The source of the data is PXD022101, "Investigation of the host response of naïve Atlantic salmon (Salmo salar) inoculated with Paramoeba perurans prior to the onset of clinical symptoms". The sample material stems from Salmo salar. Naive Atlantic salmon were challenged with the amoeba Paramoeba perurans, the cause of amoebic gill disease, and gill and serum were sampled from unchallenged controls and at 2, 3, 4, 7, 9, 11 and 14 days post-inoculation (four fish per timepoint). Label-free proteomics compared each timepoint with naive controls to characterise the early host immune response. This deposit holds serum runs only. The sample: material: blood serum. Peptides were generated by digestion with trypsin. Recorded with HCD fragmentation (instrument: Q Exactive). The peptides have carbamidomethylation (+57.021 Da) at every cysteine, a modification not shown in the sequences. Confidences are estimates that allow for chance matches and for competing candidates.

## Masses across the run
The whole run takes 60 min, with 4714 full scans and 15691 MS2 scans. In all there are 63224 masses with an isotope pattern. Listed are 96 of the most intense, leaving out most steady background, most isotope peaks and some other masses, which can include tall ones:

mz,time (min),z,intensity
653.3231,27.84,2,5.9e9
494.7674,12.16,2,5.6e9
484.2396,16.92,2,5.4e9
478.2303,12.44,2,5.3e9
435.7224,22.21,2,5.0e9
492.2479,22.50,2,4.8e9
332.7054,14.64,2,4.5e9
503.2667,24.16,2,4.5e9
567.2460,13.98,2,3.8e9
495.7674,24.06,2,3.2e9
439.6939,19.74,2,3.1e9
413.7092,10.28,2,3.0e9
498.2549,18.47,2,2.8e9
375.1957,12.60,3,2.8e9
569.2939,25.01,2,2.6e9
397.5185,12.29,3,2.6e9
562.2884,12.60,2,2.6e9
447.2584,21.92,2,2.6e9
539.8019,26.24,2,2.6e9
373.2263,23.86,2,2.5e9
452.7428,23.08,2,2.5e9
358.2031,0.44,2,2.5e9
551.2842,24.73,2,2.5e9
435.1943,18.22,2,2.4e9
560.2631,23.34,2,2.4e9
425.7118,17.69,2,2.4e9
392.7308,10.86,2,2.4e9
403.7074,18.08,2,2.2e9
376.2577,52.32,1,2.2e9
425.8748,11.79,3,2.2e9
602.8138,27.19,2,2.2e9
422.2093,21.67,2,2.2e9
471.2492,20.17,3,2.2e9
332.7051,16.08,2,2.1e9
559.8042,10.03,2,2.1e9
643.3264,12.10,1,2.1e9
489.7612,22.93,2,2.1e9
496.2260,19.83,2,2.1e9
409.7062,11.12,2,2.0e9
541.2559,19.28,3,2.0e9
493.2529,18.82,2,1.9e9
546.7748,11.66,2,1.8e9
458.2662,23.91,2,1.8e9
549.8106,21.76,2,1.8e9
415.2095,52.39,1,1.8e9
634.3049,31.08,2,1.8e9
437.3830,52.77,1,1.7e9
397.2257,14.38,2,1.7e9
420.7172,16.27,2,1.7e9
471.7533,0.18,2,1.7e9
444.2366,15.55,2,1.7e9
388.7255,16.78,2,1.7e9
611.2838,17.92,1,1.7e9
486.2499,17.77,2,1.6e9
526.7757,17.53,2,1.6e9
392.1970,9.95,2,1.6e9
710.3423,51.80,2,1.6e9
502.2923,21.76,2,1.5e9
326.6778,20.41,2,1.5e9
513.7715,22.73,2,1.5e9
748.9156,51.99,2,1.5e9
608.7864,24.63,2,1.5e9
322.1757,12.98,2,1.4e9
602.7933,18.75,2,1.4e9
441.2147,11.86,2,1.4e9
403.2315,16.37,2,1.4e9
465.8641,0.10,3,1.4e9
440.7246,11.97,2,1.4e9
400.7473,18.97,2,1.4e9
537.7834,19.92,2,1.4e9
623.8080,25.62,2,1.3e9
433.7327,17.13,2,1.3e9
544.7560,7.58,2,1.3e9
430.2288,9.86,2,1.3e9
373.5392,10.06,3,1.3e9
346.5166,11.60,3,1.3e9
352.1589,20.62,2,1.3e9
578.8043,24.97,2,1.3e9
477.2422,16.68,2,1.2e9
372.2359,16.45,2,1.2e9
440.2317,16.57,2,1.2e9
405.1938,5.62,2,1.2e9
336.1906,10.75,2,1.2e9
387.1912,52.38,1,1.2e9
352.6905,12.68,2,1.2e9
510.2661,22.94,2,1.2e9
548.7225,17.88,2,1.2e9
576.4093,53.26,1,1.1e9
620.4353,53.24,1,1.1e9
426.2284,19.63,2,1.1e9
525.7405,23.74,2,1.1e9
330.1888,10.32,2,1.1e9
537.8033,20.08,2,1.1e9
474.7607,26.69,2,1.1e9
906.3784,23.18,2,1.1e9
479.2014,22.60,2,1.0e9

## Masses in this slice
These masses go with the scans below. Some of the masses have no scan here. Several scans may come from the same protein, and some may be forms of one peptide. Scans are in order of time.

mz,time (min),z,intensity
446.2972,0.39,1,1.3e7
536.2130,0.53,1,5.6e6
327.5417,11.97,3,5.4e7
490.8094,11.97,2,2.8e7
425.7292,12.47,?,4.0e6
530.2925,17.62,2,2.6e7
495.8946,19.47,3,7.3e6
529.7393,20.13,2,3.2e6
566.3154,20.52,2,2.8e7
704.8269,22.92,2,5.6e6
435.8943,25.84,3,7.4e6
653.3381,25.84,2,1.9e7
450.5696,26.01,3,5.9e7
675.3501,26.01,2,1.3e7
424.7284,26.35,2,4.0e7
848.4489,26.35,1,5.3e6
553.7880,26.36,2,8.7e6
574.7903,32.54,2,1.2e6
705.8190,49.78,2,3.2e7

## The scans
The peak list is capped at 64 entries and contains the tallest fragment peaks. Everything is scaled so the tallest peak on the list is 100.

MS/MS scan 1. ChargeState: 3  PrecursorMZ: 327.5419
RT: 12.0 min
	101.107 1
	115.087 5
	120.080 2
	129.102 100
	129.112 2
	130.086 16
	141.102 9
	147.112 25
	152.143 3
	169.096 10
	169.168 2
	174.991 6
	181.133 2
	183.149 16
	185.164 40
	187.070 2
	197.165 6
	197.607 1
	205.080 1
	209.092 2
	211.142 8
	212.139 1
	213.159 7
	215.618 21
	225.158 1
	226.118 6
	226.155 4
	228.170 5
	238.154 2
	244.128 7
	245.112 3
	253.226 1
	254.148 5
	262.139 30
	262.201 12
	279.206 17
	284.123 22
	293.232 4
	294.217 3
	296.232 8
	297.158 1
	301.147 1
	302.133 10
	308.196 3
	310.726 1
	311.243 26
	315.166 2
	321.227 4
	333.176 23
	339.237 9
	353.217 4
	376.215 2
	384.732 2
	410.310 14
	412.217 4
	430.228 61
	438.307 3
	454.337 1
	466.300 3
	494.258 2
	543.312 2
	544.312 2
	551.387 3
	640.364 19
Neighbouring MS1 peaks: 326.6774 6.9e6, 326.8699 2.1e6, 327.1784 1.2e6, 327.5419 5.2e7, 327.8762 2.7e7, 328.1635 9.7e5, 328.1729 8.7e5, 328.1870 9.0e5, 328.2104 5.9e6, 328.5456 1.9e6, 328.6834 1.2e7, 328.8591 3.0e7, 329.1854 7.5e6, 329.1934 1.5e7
Ranked matches:
- LVKPLPADK, 99%
From: Saxitoxin and tetrodotoxin-binding protein 1 (LOC106611802, A0A1S3SU51)
Peak annotations: 147.112 y_1; 262.139 y_2; 333.176 y_3; 430.228 y_4; 215.618 y_4++; 543.312 y_5; 640.364 y_6; 384.732 y_7++; 213.159 b_2; 438.307 b_4; 551.387 b_5; 129.102 y_1-H2O; 130.086 y_1-NH3; 244.128 y_2-H2O; 245.112 y_2-NH3; 315.166 y_3-H2O; 412.217 y_4-H2O; 376.215 y_7-NH3++; 211.142 b_4-NH3++; 185.164 a_2; 410.310 a_4; 141.102 int. PA-CO; 169.096 int. PA; 187.070 int. AD; 226.155 int. KP; 228.170 int. VK; 284.123 int. PAD; 308.196 int. PLP; 339.237 int. KPL; 494.258 int. PLPAD; 101.107 K immonium

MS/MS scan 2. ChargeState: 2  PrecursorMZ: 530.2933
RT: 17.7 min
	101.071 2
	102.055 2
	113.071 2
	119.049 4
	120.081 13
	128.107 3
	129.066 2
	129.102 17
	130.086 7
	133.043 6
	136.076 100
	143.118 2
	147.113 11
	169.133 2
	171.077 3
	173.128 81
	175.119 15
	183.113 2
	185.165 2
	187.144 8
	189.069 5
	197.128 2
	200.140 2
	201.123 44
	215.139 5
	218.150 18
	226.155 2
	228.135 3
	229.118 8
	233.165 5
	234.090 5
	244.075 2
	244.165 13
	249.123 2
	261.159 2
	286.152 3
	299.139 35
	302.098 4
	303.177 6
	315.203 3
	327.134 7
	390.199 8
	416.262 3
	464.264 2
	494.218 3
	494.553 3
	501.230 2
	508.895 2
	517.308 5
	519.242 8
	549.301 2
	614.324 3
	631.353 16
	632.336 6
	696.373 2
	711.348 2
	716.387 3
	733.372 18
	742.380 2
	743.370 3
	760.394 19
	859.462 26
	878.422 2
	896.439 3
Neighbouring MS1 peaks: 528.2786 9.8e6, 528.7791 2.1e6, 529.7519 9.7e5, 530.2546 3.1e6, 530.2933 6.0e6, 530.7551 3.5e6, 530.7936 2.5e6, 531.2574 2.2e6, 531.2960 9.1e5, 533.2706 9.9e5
Ranked matches:
- SIVENTIQR, 99%
From: Saxitoxin and tetrodotoxin-binding protein 1 (LOC106611802, A0A1S3SU51)
Peak annotations: 175.119 y_1; 303.177 y_2; 416.262 y_3; 517.308 y_4; 631.353 y_5; 760.394 y_6; 859.462 y_7; 201.123 b_2; 286.152 y_2-NH3; 614.324 y_5-NH3; 742.380 y_6-H2O; 743.370 y_6-NH3; 183.113 b_2-H2O; 173.128 a_2; 101.071 Q immonium; 102.055 E immonium

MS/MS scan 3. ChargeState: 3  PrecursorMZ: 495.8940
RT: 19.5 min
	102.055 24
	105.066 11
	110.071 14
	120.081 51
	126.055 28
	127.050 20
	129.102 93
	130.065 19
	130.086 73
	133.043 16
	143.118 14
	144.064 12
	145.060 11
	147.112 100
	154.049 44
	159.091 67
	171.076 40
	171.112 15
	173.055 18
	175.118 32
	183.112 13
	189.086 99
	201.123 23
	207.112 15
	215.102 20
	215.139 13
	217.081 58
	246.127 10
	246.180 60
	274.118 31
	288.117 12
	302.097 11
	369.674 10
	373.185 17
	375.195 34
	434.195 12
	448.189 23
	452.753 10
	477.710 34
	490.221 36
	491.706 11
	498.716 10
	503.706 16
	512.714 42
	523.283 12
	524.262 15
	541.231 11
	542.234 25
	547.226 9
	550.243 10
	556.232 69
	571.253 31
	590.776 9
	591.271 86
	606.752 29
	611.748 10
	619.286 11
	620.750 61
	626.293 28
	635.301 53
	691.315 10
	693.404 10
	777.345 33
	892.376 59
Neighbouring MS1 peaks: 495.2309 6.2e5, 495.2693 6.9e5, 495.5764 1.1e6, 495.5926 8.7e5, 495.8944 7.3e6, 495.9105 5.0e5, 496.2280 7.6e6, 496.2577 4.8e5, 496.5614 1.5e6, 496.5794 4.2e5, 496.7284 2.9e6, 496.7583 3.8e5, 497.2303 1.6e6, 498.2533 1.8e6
Ranked matches:
- SEAVTQSQLEEVK with a calcium ion in place of two protons (+37.947 Da); the site is not settled, 40%
From: Scavenger receptor cysteine-rich type 1 protein M130 isoform X1 (LOC106570622, A0A1S3M5V7), if the peptide is right
Peak annotations: 147.112 y_1; 246.180 y_2; 550.243 y_9++; 635.301 y_11++; 217.081 b_2; 288.117 b_3; 129.102 y_1-H2O; 130.086 y_1-NH3; 590.776 y_10-H2O++; 591.271 y_10-NH3++; 626.293 y_11-H2O++; 189.086 a_2; 490.221 p-NH3+++; 102.055 E immonium

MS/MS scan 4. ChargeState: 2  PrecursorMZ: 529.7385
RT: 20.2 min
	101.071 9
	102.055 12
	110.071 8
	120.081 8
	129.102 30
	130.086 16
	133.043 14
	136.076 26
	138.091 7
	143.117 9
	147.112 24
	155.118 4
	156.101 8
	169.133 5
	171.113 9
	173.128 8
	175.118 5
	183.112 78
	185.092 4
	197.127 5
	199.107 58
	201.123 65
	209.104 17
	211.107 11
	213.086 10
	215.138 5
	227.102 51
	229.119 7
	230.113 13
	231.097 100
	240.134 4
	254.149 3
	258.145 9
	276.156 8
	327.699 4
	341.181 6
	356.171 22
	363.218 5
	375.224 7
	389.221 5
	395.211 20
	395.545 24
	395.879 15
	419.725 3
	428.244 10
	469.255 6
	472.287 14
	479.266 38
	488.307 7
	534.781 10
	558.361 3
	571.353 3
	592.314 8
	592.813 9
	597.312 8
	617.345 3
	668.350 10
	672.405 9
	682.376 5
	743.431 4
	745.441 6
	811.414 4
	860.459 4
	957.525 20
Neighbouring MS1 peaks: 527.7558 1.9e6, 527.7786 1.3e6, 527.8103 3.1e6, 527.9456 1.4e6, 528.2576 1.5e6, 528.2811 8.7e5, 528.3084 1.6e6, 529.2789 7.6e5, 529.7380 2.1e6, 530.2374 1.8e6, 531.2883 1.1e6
Ranked matches:
- AHFLQACPD, 99%
From: Saxitoxin and tetrodotoxin-binding protein 1 (LOC106611802, A0A1S3SU51)
Peak annotations: 231.097 y_2; 209.104 b_2; 356.171 b_3; 469.255 b_4; 597.312 b_5; 668.350 b_6; 213.086 y_2-H2O; 101.071 Q immonium; 110.071 H immonium; 120.081 F immonium; 133.043 C(cam) immonium

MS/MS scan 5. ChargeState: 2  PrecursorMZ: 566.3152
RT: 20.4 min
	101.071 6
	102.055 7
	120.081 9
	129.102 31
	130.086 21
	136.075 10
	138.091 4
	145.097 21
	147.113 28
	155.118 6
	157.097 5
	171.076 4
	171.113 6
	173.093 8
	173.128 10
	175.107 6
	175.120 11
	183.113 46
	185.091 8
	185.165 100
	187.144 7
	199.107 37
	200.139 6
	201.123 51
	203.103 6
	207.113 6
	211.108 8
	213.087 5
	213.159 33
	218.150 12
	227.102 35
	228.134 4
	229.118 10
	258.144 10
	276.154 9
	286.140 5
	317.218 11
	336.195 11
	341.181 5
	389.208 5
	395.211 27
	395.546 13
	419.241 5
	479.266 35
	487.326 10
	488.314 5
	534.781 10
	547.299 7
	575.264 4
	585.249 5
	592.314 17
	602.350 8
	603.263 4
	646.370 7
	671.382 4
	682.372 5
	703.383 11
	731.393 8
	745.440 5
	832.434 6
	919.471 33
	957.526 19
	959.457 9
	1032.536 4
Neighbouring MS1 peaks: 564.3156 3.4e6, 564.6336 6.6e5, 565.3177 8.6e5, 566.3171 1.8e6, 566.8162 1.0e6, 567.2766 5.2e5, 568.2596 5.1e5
Ranked matches:
- VLSTEDGLVAK, 99%
From: a variant or close relative of Sulfhydryl oxidase (LOC106584316, A0A1S3PBL0)
Peak annotations: 147.113 y_1; 218.150 y_2; 317.218 y_3; 487.326 y_5; 602.350 y_6; 731.393 y_7; 832.434 y_8; 919.471 y_9; 213.159 b_2; 129.102 y_1-H2O; 130.086 y_1-NH3; 200.139 y_2-H2O; 201.123 y_2-NH3; 185.165 a_2; 286.140 int. DGL; 102.055 E immonium

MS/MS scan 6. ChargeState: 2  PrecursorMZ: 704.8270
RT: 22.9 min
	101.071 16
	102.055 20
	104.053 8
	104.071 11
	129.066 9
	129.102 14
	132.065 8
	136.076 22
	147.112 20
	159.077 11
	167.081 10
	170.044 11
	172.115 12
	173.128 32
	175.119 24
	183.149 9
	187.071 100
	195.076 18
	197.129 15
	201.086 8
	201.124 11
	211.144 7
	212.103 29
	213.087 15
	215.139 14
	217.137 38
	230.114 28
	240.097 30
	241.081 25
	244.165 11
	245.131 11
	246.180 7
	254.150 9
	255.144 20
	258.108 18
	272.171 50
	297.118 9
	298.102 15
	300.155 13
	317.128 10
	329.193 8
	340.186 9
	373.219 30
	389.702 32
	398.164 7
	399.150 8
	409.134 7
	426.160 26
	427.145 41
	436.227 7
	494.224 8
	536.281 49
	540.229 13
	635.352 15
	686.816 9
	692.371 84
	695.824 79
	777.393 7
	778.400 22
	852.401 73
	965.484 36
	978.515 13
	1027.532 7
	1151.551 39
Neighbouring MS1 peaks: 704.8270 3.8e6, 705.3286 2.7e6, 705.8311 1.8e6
Ranked matches:
- QEGELCGVYTPR, 99%
From: Insulin-like growth factor-binding protein 2-A (LOC123723654, A0ABM3D4X9)
Peak annotations: 175.119 y_1; 272.171 y_2; 373.219 y_3; 536.281 y_4; 635.352 y_5; 692.371 y_6; 852.401 y_7; 965.484 y_8; 1151.551 y_10; 258.108 b_2; 255.144 y_2-NH3; 240.097 b_2-H2O; 241.081 b_2-NH3; 297.118 b_3-H2O; 298.102 b_3-NH3; 426.160 b_4-H2O; 427.145 b_4-NH3; 540.229 b_5-NH3; 101.071 a_1; 230.114 a_2; 695.824 p-H2O++; 159.077 int. EG-CO; 187.071 int. EG; 300.155 int. GEL; 317.128 int. CGV; 102.055 E immonium; 136.076 Y immonium

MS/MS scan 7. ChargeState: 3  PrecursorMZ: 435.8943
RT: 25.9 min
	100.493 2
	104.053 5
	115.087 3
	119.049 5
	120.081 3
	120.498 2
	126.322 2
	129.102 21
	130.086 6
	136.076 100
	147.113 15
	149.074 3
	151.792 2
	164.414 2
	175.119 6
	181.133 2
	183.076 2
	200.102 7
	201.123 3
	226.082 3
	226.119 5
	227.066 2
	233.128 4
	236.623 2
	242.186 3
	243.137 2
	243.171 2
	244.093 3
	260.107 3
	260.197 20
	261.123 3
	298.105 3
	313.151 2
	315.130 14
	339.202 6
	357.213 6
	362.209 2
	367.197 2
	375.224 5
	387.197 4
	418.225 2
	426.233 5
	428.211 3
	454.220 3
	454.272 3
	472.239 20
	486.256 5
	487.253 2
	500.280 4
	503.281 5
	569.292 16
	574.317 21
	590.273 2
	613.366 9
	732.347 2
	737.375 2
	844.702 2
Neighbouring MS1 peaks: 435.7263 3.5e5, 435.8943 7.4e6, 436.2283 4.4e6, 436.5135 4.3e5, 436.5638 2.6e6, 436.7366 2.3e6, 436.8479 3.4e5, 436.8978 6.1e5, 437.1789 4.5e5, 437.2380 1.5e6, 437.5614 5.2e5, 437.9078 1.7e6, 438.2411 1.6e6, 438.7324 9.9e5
Ranked matches:
- DKLDPYAQDLK, 99%
From: Apolipoprotein A-IV-like (LOC106605691, A0A1S3RXT5)
Peak annotations: 147.113 y_1; 260.197 y_2; 375.224 y_3; 503.281 y_4; 574.317 y_5; 737.375 y_6; 357.213 b_3; 472.239 b_4; 236.623 b_4++; 569.292 b_5; 732.347 b_6; 129.102 y_1-H2O; 130.086 y_1-NH3; 242.186 y_2-H2O; 243.171 y_2-NH3; 486.256 y_4-NH3; 243.137 y_4-H2O++; 226.119 b_2-H2O; 339.202 b_3-H2O; 200.102 int. AQ; 233.128 int. PY-CO; 244.093 int. QD; 261.123 int. PY; 315.130 int. AQD; 428.211 int. AQDL; 136.076 Y immonium

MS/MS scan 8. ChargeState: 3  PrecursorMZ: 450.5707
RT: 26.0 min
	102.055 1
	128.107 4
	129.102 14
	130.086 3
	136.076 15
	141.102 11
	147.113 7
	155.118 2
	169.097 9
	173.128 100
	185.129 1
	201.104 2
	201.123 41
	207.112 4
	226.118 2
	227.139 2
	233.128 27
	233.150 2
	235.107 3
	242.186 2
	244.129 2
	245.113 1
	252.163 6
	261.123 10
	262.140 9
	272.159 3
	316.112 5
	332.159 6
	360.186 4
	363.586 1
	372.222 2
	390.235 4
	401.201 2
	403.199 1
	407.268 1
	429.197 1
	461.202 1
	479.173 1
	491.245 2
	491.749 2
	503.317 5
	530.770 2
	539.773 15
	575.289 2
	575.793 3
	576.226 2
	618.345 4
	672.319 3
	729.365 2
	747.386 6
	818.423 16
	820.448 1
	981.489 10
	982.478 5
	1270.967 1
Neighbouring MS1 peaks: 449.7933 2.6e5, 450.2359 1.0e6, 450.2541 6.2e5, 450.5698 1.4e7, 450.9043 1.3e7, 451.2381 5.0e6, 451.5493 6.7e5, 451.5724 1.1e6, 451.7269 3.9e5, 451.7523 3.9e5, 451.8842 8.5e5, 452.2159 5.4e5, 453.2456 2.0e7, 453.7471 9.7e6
Ranked matches:
- SLAPYAEDLKDK, 99%
From: Apolipoprotein A-IV-like (LOC106605691, A0A1S3RXT5)
Peak annotations: 147.113 y_1; 262.140 y_2; 390.235 y_3; 503.317 y_4; 252.163 y_4++; 618.345 y_5; 747.386 y_6; 818.423 y_7; 981.489 y_8; 491.245 y_8++; 539.773 y_9++; 360.186 y_9+++; 575.289 y_10++; 201.123 b_2; 272.159 b_3; 129.102 y_1-H2O; 130.086 y_1-NH3; 244.129 y_2-H2O; 245.113 y_2-NH3; 372.222 y_3-H2O; 401.201 y_7-NH3++; 530.770 y_9-H2O++; 173.128 a_2; 141.102 int. AP-CO; 169.097 int. AP; 185.129 int. LA; 207.112 int. YA-CO; 233.128 int. PY-CO; 235.107 int. YA; 242.186 int. LK; 261.123 int. PY; 316.112 int. AED; 332.159 int. APY; 403.199 int. APYA; 429.197 int. AEDL; 461.202 int. PYAE; 479.173 int. YAED; 576.226 int. PYAED; 102.055 E immonium; 136.076 Y immonium; 491.749 y_8++ isotope

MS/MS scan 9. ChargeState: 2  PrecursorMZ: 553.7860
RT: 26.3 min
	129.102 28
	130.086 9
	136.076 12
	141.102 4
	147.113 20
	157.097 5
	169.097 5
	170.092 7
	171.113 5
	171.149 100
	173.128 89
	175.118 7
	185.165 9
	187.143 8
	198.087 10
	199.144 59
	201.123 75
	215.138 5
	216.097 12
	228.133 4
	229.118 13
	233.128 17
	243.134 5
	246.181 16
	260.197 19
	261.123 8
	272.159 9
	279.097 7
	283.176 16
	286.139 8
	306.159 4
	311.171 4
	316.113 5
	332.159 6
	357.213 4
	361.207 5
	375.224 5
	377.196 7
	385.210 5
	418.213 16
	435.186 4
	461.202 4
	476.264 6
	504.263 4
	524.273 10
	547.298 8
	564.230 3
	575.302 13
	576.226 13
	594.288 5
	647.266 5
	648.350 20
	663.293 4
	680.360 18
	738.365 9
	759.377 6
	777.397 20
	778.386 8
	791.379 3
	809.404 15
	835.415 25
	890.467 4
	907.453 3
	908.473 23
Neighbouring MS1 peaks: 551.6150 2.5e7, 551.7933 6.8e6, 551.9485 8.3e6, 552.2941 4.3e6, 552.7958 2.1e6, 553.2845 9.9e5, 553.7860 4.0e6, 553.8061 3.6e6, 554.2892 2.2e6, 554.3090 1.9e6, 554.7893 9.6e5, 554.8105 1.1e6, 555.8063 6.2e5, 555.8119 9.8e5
Compared with scan 8, the neutral mass is about 243.13 Da lighter. The peaks in common include that scan's b_2, b_3 and y_1. Shifted by that mass, divided by the ion's charge: that scan's y_6 to 504.263 (y_4 here), y_7 to 575.302 (y_5 here), y_8 to 738.365 (y_6 here), y_9++ to 418.213 (y_7++ here).
Ranked matches:
- SLAPYAEDLK, 90%
From: Apolipoprotein A-IV-like (LOC106605691, A0A1S3RXT5)
Peak annotations: 147.113 y_1; 260.197 y_2; 375.224 y_3; 504.263 y_4; 575.302 y_5; 738.365 y_6; 835.415 y_7; 418.213 y_7++; 201.123 b_2; 272.159 b_3; 129.102 y_1-H2O; 130.086 y_1-NH3; 357.213 y_3-H2O; 173.128 a_2; 316.113 int. AED; 332.159 int. APY; 461.202 int. PYAE; 576.226 int. PYAED; 136.076 Y immonium

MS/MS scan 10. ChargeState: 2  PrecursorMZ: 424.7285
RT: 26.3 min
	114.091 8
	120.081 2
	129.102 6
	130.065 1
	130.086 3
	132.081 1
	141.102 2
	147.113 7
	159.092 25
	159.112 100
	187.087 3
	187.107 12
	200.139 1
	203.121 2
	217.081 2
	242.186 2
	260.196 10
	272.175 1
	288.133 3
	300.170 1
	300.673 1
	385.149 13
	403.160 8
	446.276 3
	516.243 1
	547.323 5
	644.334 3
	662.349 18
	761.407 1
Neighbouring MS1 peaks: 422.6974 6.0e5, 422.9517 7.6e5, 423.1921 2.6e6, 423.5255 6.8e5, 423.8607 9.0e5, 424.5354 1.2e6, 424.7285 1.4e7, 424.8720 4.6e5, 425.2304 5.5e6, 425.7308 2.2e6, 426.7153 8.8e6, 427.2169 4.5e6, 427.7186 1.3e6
Ranked matches:
- SVDTWLK, 99%
From: Sulfhydryl oxidase (LOC106584316, A0A1S3PBL0)
Peak annotations: 147.113 y_1; 260.196 y_2; 446.276 y_3; 547.323 y_4; 662.349 y_5; 187.107 b_2; 129.102 y_1-H2O; 130.086 y_1-NH3; 242.186 y_2-H2O; 644.334 y_5-H2O; 159.112 a_2; 217.081 int. DT; 272.175 int. WL-CO; 288.133 int. TW; 300.170 int. WL; 385.149 int. DTW-H2O; 403.160 int. DTW; 516.243 int. DTWL; 159.092 W immonium

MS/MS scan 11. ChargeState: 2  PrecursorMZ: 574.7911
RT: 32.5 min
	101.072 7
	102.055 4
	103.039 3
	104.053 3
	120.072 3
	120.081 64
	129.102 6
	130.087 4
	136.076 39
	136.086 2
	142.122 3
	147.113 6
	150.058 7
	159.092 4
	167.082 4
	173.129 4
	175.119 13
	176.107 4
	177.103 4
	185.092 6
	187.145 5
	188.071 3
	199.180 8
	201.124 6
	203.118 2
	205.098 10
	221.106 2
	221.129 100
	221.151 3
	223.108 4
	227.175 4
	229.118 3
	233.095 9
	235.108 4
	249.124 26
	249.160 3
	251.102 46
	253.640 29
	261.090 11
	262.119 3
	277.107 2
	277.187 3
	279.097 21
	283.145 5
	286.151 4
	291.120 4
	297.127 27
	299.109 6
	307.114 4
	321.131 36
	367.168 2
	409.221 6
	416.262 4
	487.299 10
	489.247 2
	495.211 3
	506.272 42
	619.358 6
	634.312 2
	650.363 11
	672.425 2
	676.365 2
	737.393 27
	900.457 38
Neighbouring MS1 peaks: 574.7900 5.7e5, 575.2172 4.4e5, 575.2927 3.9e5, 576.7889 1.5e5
Ranked matches:
- TFYSYALQR, 99%
From: a variant or close relative of Sulfhydryl oxidase (LOC106584316, A0A1S3PBL0)
Peak annotations: 175.119 y_1; 416.262 y_3; 487.299 y_4; 650.363 y_5; 737.393 y_6; 900.457 y_7; 249.124 b_2; 286.151 y_2-NH3; 221.129 a_2; 223.108 int. YS-CO; 235.108 int. YA; 251.102 int. YS; 101.072 Q immonium; 120.081 F immonium; 136.076 Y immonium

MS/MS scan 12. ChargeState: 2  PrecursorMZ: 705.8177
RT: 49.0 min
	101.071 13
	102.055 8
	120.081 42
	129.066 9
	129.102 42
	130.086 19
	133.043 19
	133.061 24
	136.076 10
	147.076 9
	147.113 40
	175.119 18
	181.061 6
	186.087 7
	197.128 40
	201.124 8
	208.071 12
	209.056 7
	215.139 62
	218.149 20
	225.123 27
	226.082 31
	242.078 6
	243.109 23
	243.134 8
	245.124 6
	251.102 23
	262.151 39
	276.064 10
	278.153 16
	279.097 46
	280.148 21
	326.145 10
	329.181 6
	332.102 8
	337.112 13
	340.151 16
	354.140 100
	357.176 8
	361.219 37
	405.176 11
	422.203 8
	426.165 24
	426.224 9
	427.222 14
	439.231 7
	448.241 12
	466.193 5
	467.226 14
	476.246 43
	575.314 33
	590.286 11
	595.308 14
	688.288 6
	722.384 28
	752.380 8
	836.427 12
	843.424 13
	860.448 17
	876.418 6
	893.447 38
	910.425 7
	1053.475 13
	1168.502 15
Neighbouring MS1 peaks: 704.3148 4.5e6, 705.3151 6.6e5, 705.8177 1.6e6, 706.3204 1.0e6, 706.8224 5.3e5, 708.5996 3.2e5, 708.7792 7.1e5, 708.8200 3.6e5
Ranked matches:
- ELDCGNFVDVSR, 99%
From: Scavenger receptor cysteine-rich type 1 protein M130 isoform X1 (LOC106570622, A0A1S3M5V7)
Peak annotations: 175.119 y_1; 262.151 y_2; 361.219 y_3; 476.246 y_4; 575.314 y_5; 722.384 y_6; 836.427 y_7; 893.447 y_8; 1053.475 y_9; 1168.502 y_10; 243.134 b_2; 245.124 y_2-NH3; 876.418 y_8-NH3; 225.123 b_2-H2O; 340.151 b_3-H2O; 102.055 a_1; 215.139 a_2; 332.102 int. CGN; 120.081 F immonium; 133.043 C(cam) immonium

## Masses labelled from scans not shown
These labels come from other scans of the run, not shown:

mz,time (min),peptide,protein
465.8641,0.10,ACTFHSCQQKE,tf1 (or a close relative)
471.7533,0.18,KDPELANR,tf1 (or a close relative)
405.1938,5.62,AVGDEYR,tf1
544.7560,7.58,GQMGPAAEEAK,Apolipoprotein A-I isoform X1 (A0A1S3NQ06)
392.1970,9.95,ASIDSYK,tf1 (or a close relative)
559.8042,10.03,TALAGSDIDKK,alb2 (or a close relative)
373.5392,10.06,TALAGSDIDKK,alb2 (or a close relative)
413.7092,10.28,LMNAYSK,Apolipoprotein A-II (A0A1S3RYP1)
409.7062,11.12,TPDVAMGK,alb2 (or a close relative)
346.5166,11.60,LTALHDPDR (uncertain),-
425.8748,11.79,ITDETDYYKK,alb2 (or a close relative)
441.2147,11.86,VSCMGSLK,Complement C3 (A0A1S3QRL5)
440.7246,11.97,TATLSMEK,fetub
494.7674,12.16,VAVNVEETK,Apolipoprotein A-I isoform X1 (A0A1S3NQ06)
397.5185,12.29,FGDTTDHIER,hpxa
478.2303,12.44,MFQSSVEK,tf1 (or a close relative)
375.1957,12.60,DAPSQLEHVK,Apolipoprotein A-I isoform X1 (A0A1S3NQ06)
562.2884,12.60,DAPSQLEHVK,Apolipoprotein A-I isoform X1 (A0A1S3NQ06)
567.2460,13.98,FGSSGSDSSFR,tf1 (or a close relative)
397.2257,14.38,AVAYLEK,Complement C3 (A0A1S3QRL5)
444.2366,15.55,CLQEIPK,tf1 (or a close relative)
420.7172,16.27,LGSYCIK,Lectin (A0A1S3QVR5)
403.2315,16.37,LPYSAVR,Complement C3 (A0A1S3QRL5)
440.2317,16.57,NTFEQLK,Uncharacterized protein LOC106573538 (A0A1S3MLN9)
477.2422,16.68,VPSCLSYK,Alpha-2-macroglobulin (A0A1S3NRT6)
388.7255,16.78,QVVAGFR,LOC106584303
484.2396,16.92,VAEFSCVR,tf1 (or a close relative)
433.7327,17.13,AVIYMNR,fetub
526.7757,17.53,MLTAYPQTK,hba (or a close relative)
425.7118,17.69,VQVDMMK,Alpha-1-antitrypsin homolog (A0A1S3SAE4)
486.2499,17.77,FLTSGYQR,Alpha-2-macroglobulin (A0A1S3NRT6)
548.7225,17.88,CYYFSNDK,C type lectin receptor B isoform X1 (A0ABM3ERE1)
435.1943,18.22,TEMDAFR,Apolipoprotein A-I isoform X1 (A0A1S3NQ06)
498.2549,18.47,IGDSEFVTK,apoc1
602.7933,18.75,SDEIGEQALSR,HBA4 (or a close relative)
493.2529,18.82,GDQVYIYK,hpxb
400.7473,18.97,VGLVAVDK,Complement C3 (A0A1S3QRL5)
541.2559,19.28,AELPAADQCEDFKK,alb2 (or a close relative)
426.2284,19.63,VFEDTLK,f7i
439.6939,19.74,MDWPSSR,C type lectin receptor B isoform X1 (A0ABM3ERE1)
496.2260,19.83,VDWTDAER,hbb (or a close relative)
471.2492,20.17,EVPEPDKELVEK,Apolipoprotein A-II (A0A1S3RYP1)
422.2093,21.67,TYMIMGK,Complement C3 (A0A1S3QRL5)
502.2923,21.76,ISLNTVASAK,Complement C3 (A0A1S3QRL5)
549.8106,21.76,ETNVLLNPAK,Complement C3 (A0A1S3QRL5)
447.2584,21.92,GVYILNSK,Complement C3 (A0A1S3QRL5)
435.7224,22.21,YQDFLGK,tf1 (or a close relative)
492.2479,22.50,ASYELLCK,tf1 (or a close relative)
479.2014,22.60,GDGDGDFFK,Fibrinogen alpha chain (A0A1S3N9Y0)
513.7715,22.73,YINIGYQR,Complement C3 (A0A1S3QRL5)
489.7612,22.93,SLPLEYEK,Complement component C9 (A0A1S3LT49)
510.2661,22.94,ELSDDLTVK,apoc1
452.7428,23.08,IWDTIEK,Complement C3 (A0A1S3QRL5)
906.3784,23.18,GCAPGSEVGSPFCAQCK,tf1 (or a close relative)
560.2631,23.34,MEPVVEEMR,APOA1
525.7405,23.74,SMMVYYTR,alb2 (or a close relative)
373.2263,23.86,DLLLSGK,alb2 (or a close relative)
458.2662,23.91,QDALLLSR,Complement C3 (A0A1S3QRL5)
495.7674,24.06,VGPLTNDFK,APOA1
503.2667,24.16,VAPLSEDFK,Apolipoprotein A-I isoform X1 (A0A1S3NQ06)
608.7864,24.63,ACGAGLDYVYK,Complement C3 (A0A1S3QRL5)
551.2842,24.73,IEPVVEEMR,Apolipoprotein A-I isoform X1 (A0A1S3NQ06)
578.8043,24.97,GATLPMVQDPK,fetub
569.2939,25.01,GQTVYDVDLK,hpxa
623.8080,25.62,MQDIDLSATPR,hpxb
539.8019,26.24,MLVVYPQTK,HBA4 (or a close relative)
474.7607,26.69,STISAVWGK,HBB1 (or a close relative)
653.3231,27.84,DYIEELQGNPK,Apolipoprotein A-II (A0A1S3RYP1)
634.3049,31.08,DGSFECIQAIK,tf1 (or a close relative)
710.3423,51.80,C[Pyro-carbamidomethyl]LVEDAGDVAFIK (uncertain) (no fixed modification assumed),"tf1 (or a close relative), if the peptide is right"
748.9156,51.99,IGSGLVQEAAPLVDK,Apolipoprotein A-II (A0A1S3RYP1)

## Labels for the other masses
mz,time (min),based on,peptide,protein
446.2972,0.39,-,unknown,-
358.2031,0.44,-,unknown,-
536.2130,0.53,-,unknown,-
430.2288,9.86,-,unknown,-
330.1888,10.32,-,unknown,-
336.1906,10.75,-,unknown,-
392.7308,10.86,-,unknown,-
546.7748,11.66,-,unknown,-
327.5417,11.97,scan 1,LVKPLPADK,Saxitoxin and tetrodotoxin-binding protein 1 (A0A1S3SU51)
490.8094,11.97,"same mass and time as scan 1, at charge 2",LVKPLPADK,Saxitoxin and tetrodotoxin-binding protein 1 (A0A1S3SU51)
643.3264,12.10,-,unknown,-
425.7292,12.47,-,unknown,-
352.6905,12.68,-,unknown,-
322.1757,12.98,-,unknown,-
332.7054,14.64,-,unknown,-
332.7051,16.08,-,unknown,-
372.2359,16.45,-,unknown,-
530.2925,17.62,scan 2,SIVENTIQR,Saxitoxin and tetrodotoxin-binding protein 1 (A0A1S3SU51)
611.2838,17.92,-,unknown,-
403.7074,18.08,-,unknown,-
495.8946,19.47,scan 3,SEAVTQSQLEEVK with a calcium ion in place of two protons (+37.947 Da) (unlocalised) (only a guess),"Scavenger receptor cysteine-rich type 1 protein M130 isoform X1 (A0A1S3M5V7), if the peptide is right"
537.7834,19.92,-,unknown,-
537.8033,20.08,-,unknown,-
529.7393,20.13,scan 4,AHFLQACPD,Saxitoxin and tetrodotoxin-binding protein 1 (A0A1S3SU51)
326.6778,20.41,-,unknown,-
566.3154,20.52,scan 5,VLSTEDGLVAK,a variant or close relative of Sulfhydryl oxidase (A0A1S3PBL0)
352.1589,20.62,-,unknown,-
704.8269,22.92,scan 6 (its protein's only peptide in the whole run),QEGELCGVYTPR,Insulin-like growth factor-binding protein 2-A (A0ABM3D4X9) (rests on one peptide)
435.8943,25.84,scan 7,DKLDPYAQDLK,Apolipoprotein A-IV-like (A0A1S3RXT5)
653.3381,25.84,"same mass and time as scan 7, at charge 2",DKLDPYAQDLK,Apolipoprotein A-IV-like (A0A1S3RXT5)
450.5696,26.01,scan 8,SLAPYAEDLKDK,Apolipoprotein A-IV-like (A0A1S3RXT5)
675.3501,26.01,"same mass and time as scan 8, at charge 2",SLAPYAEDLKDK,Apolipoprotein A-IV-like (A0A1S3RXT5)
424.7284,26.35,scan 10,SVDTWLK,Sulfhydryl oxidase (A0A1S3PBL0)
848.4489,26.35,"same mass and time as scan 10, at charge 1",SVDTWLK,Sulfhydryl oxidase (A0A1S3PBL0)
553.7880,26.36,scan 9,SLAPYAEDLK,Apolipoprotein A-IV-like (A0A1S3RXT5)
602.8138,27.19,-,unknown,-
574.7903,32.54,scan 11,TFYSYALQR,a variant or close relative of Sulfhydryl oxidase (A0A1S3PBL0)
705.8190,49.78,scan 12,ELDCGNFVDVSR,Scavenger receptor cysteine-rich type 1 protein M130 isoform X1 (A0A1S3M5V7)
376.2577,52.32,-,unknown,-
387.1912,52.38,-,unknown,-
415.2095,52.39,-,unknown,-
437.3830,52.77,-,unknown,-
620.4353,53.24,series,"probably a PEG-type polymer or detergent, in a series with steps of C2H4O",-
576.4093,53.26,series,"probably a PEG-type polymer or detergent, in a series with steps of C2H4O",-

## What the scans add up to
- Scans 1, 2 and 4: 3 peptides of Saxitoxin and tetrodotoxin-binding protein 1 (LOC106611802, A0A1S3SU51). These scans cover residues 37-45, 109-117 and 126-134 of its 207 residues.
- Scans 5, 10 and 11: 3 peptides of Sulfhydryl oxidase (LOC106584316, A0A1S3PBL0) or of its close relatives.
- Scans 7, 8 and 9: 3 peptides of Apolipoprotein A-IV-like (LOC106605691, A0A1S3RXT5). These scans cover residues 221-241 of its 255 residues.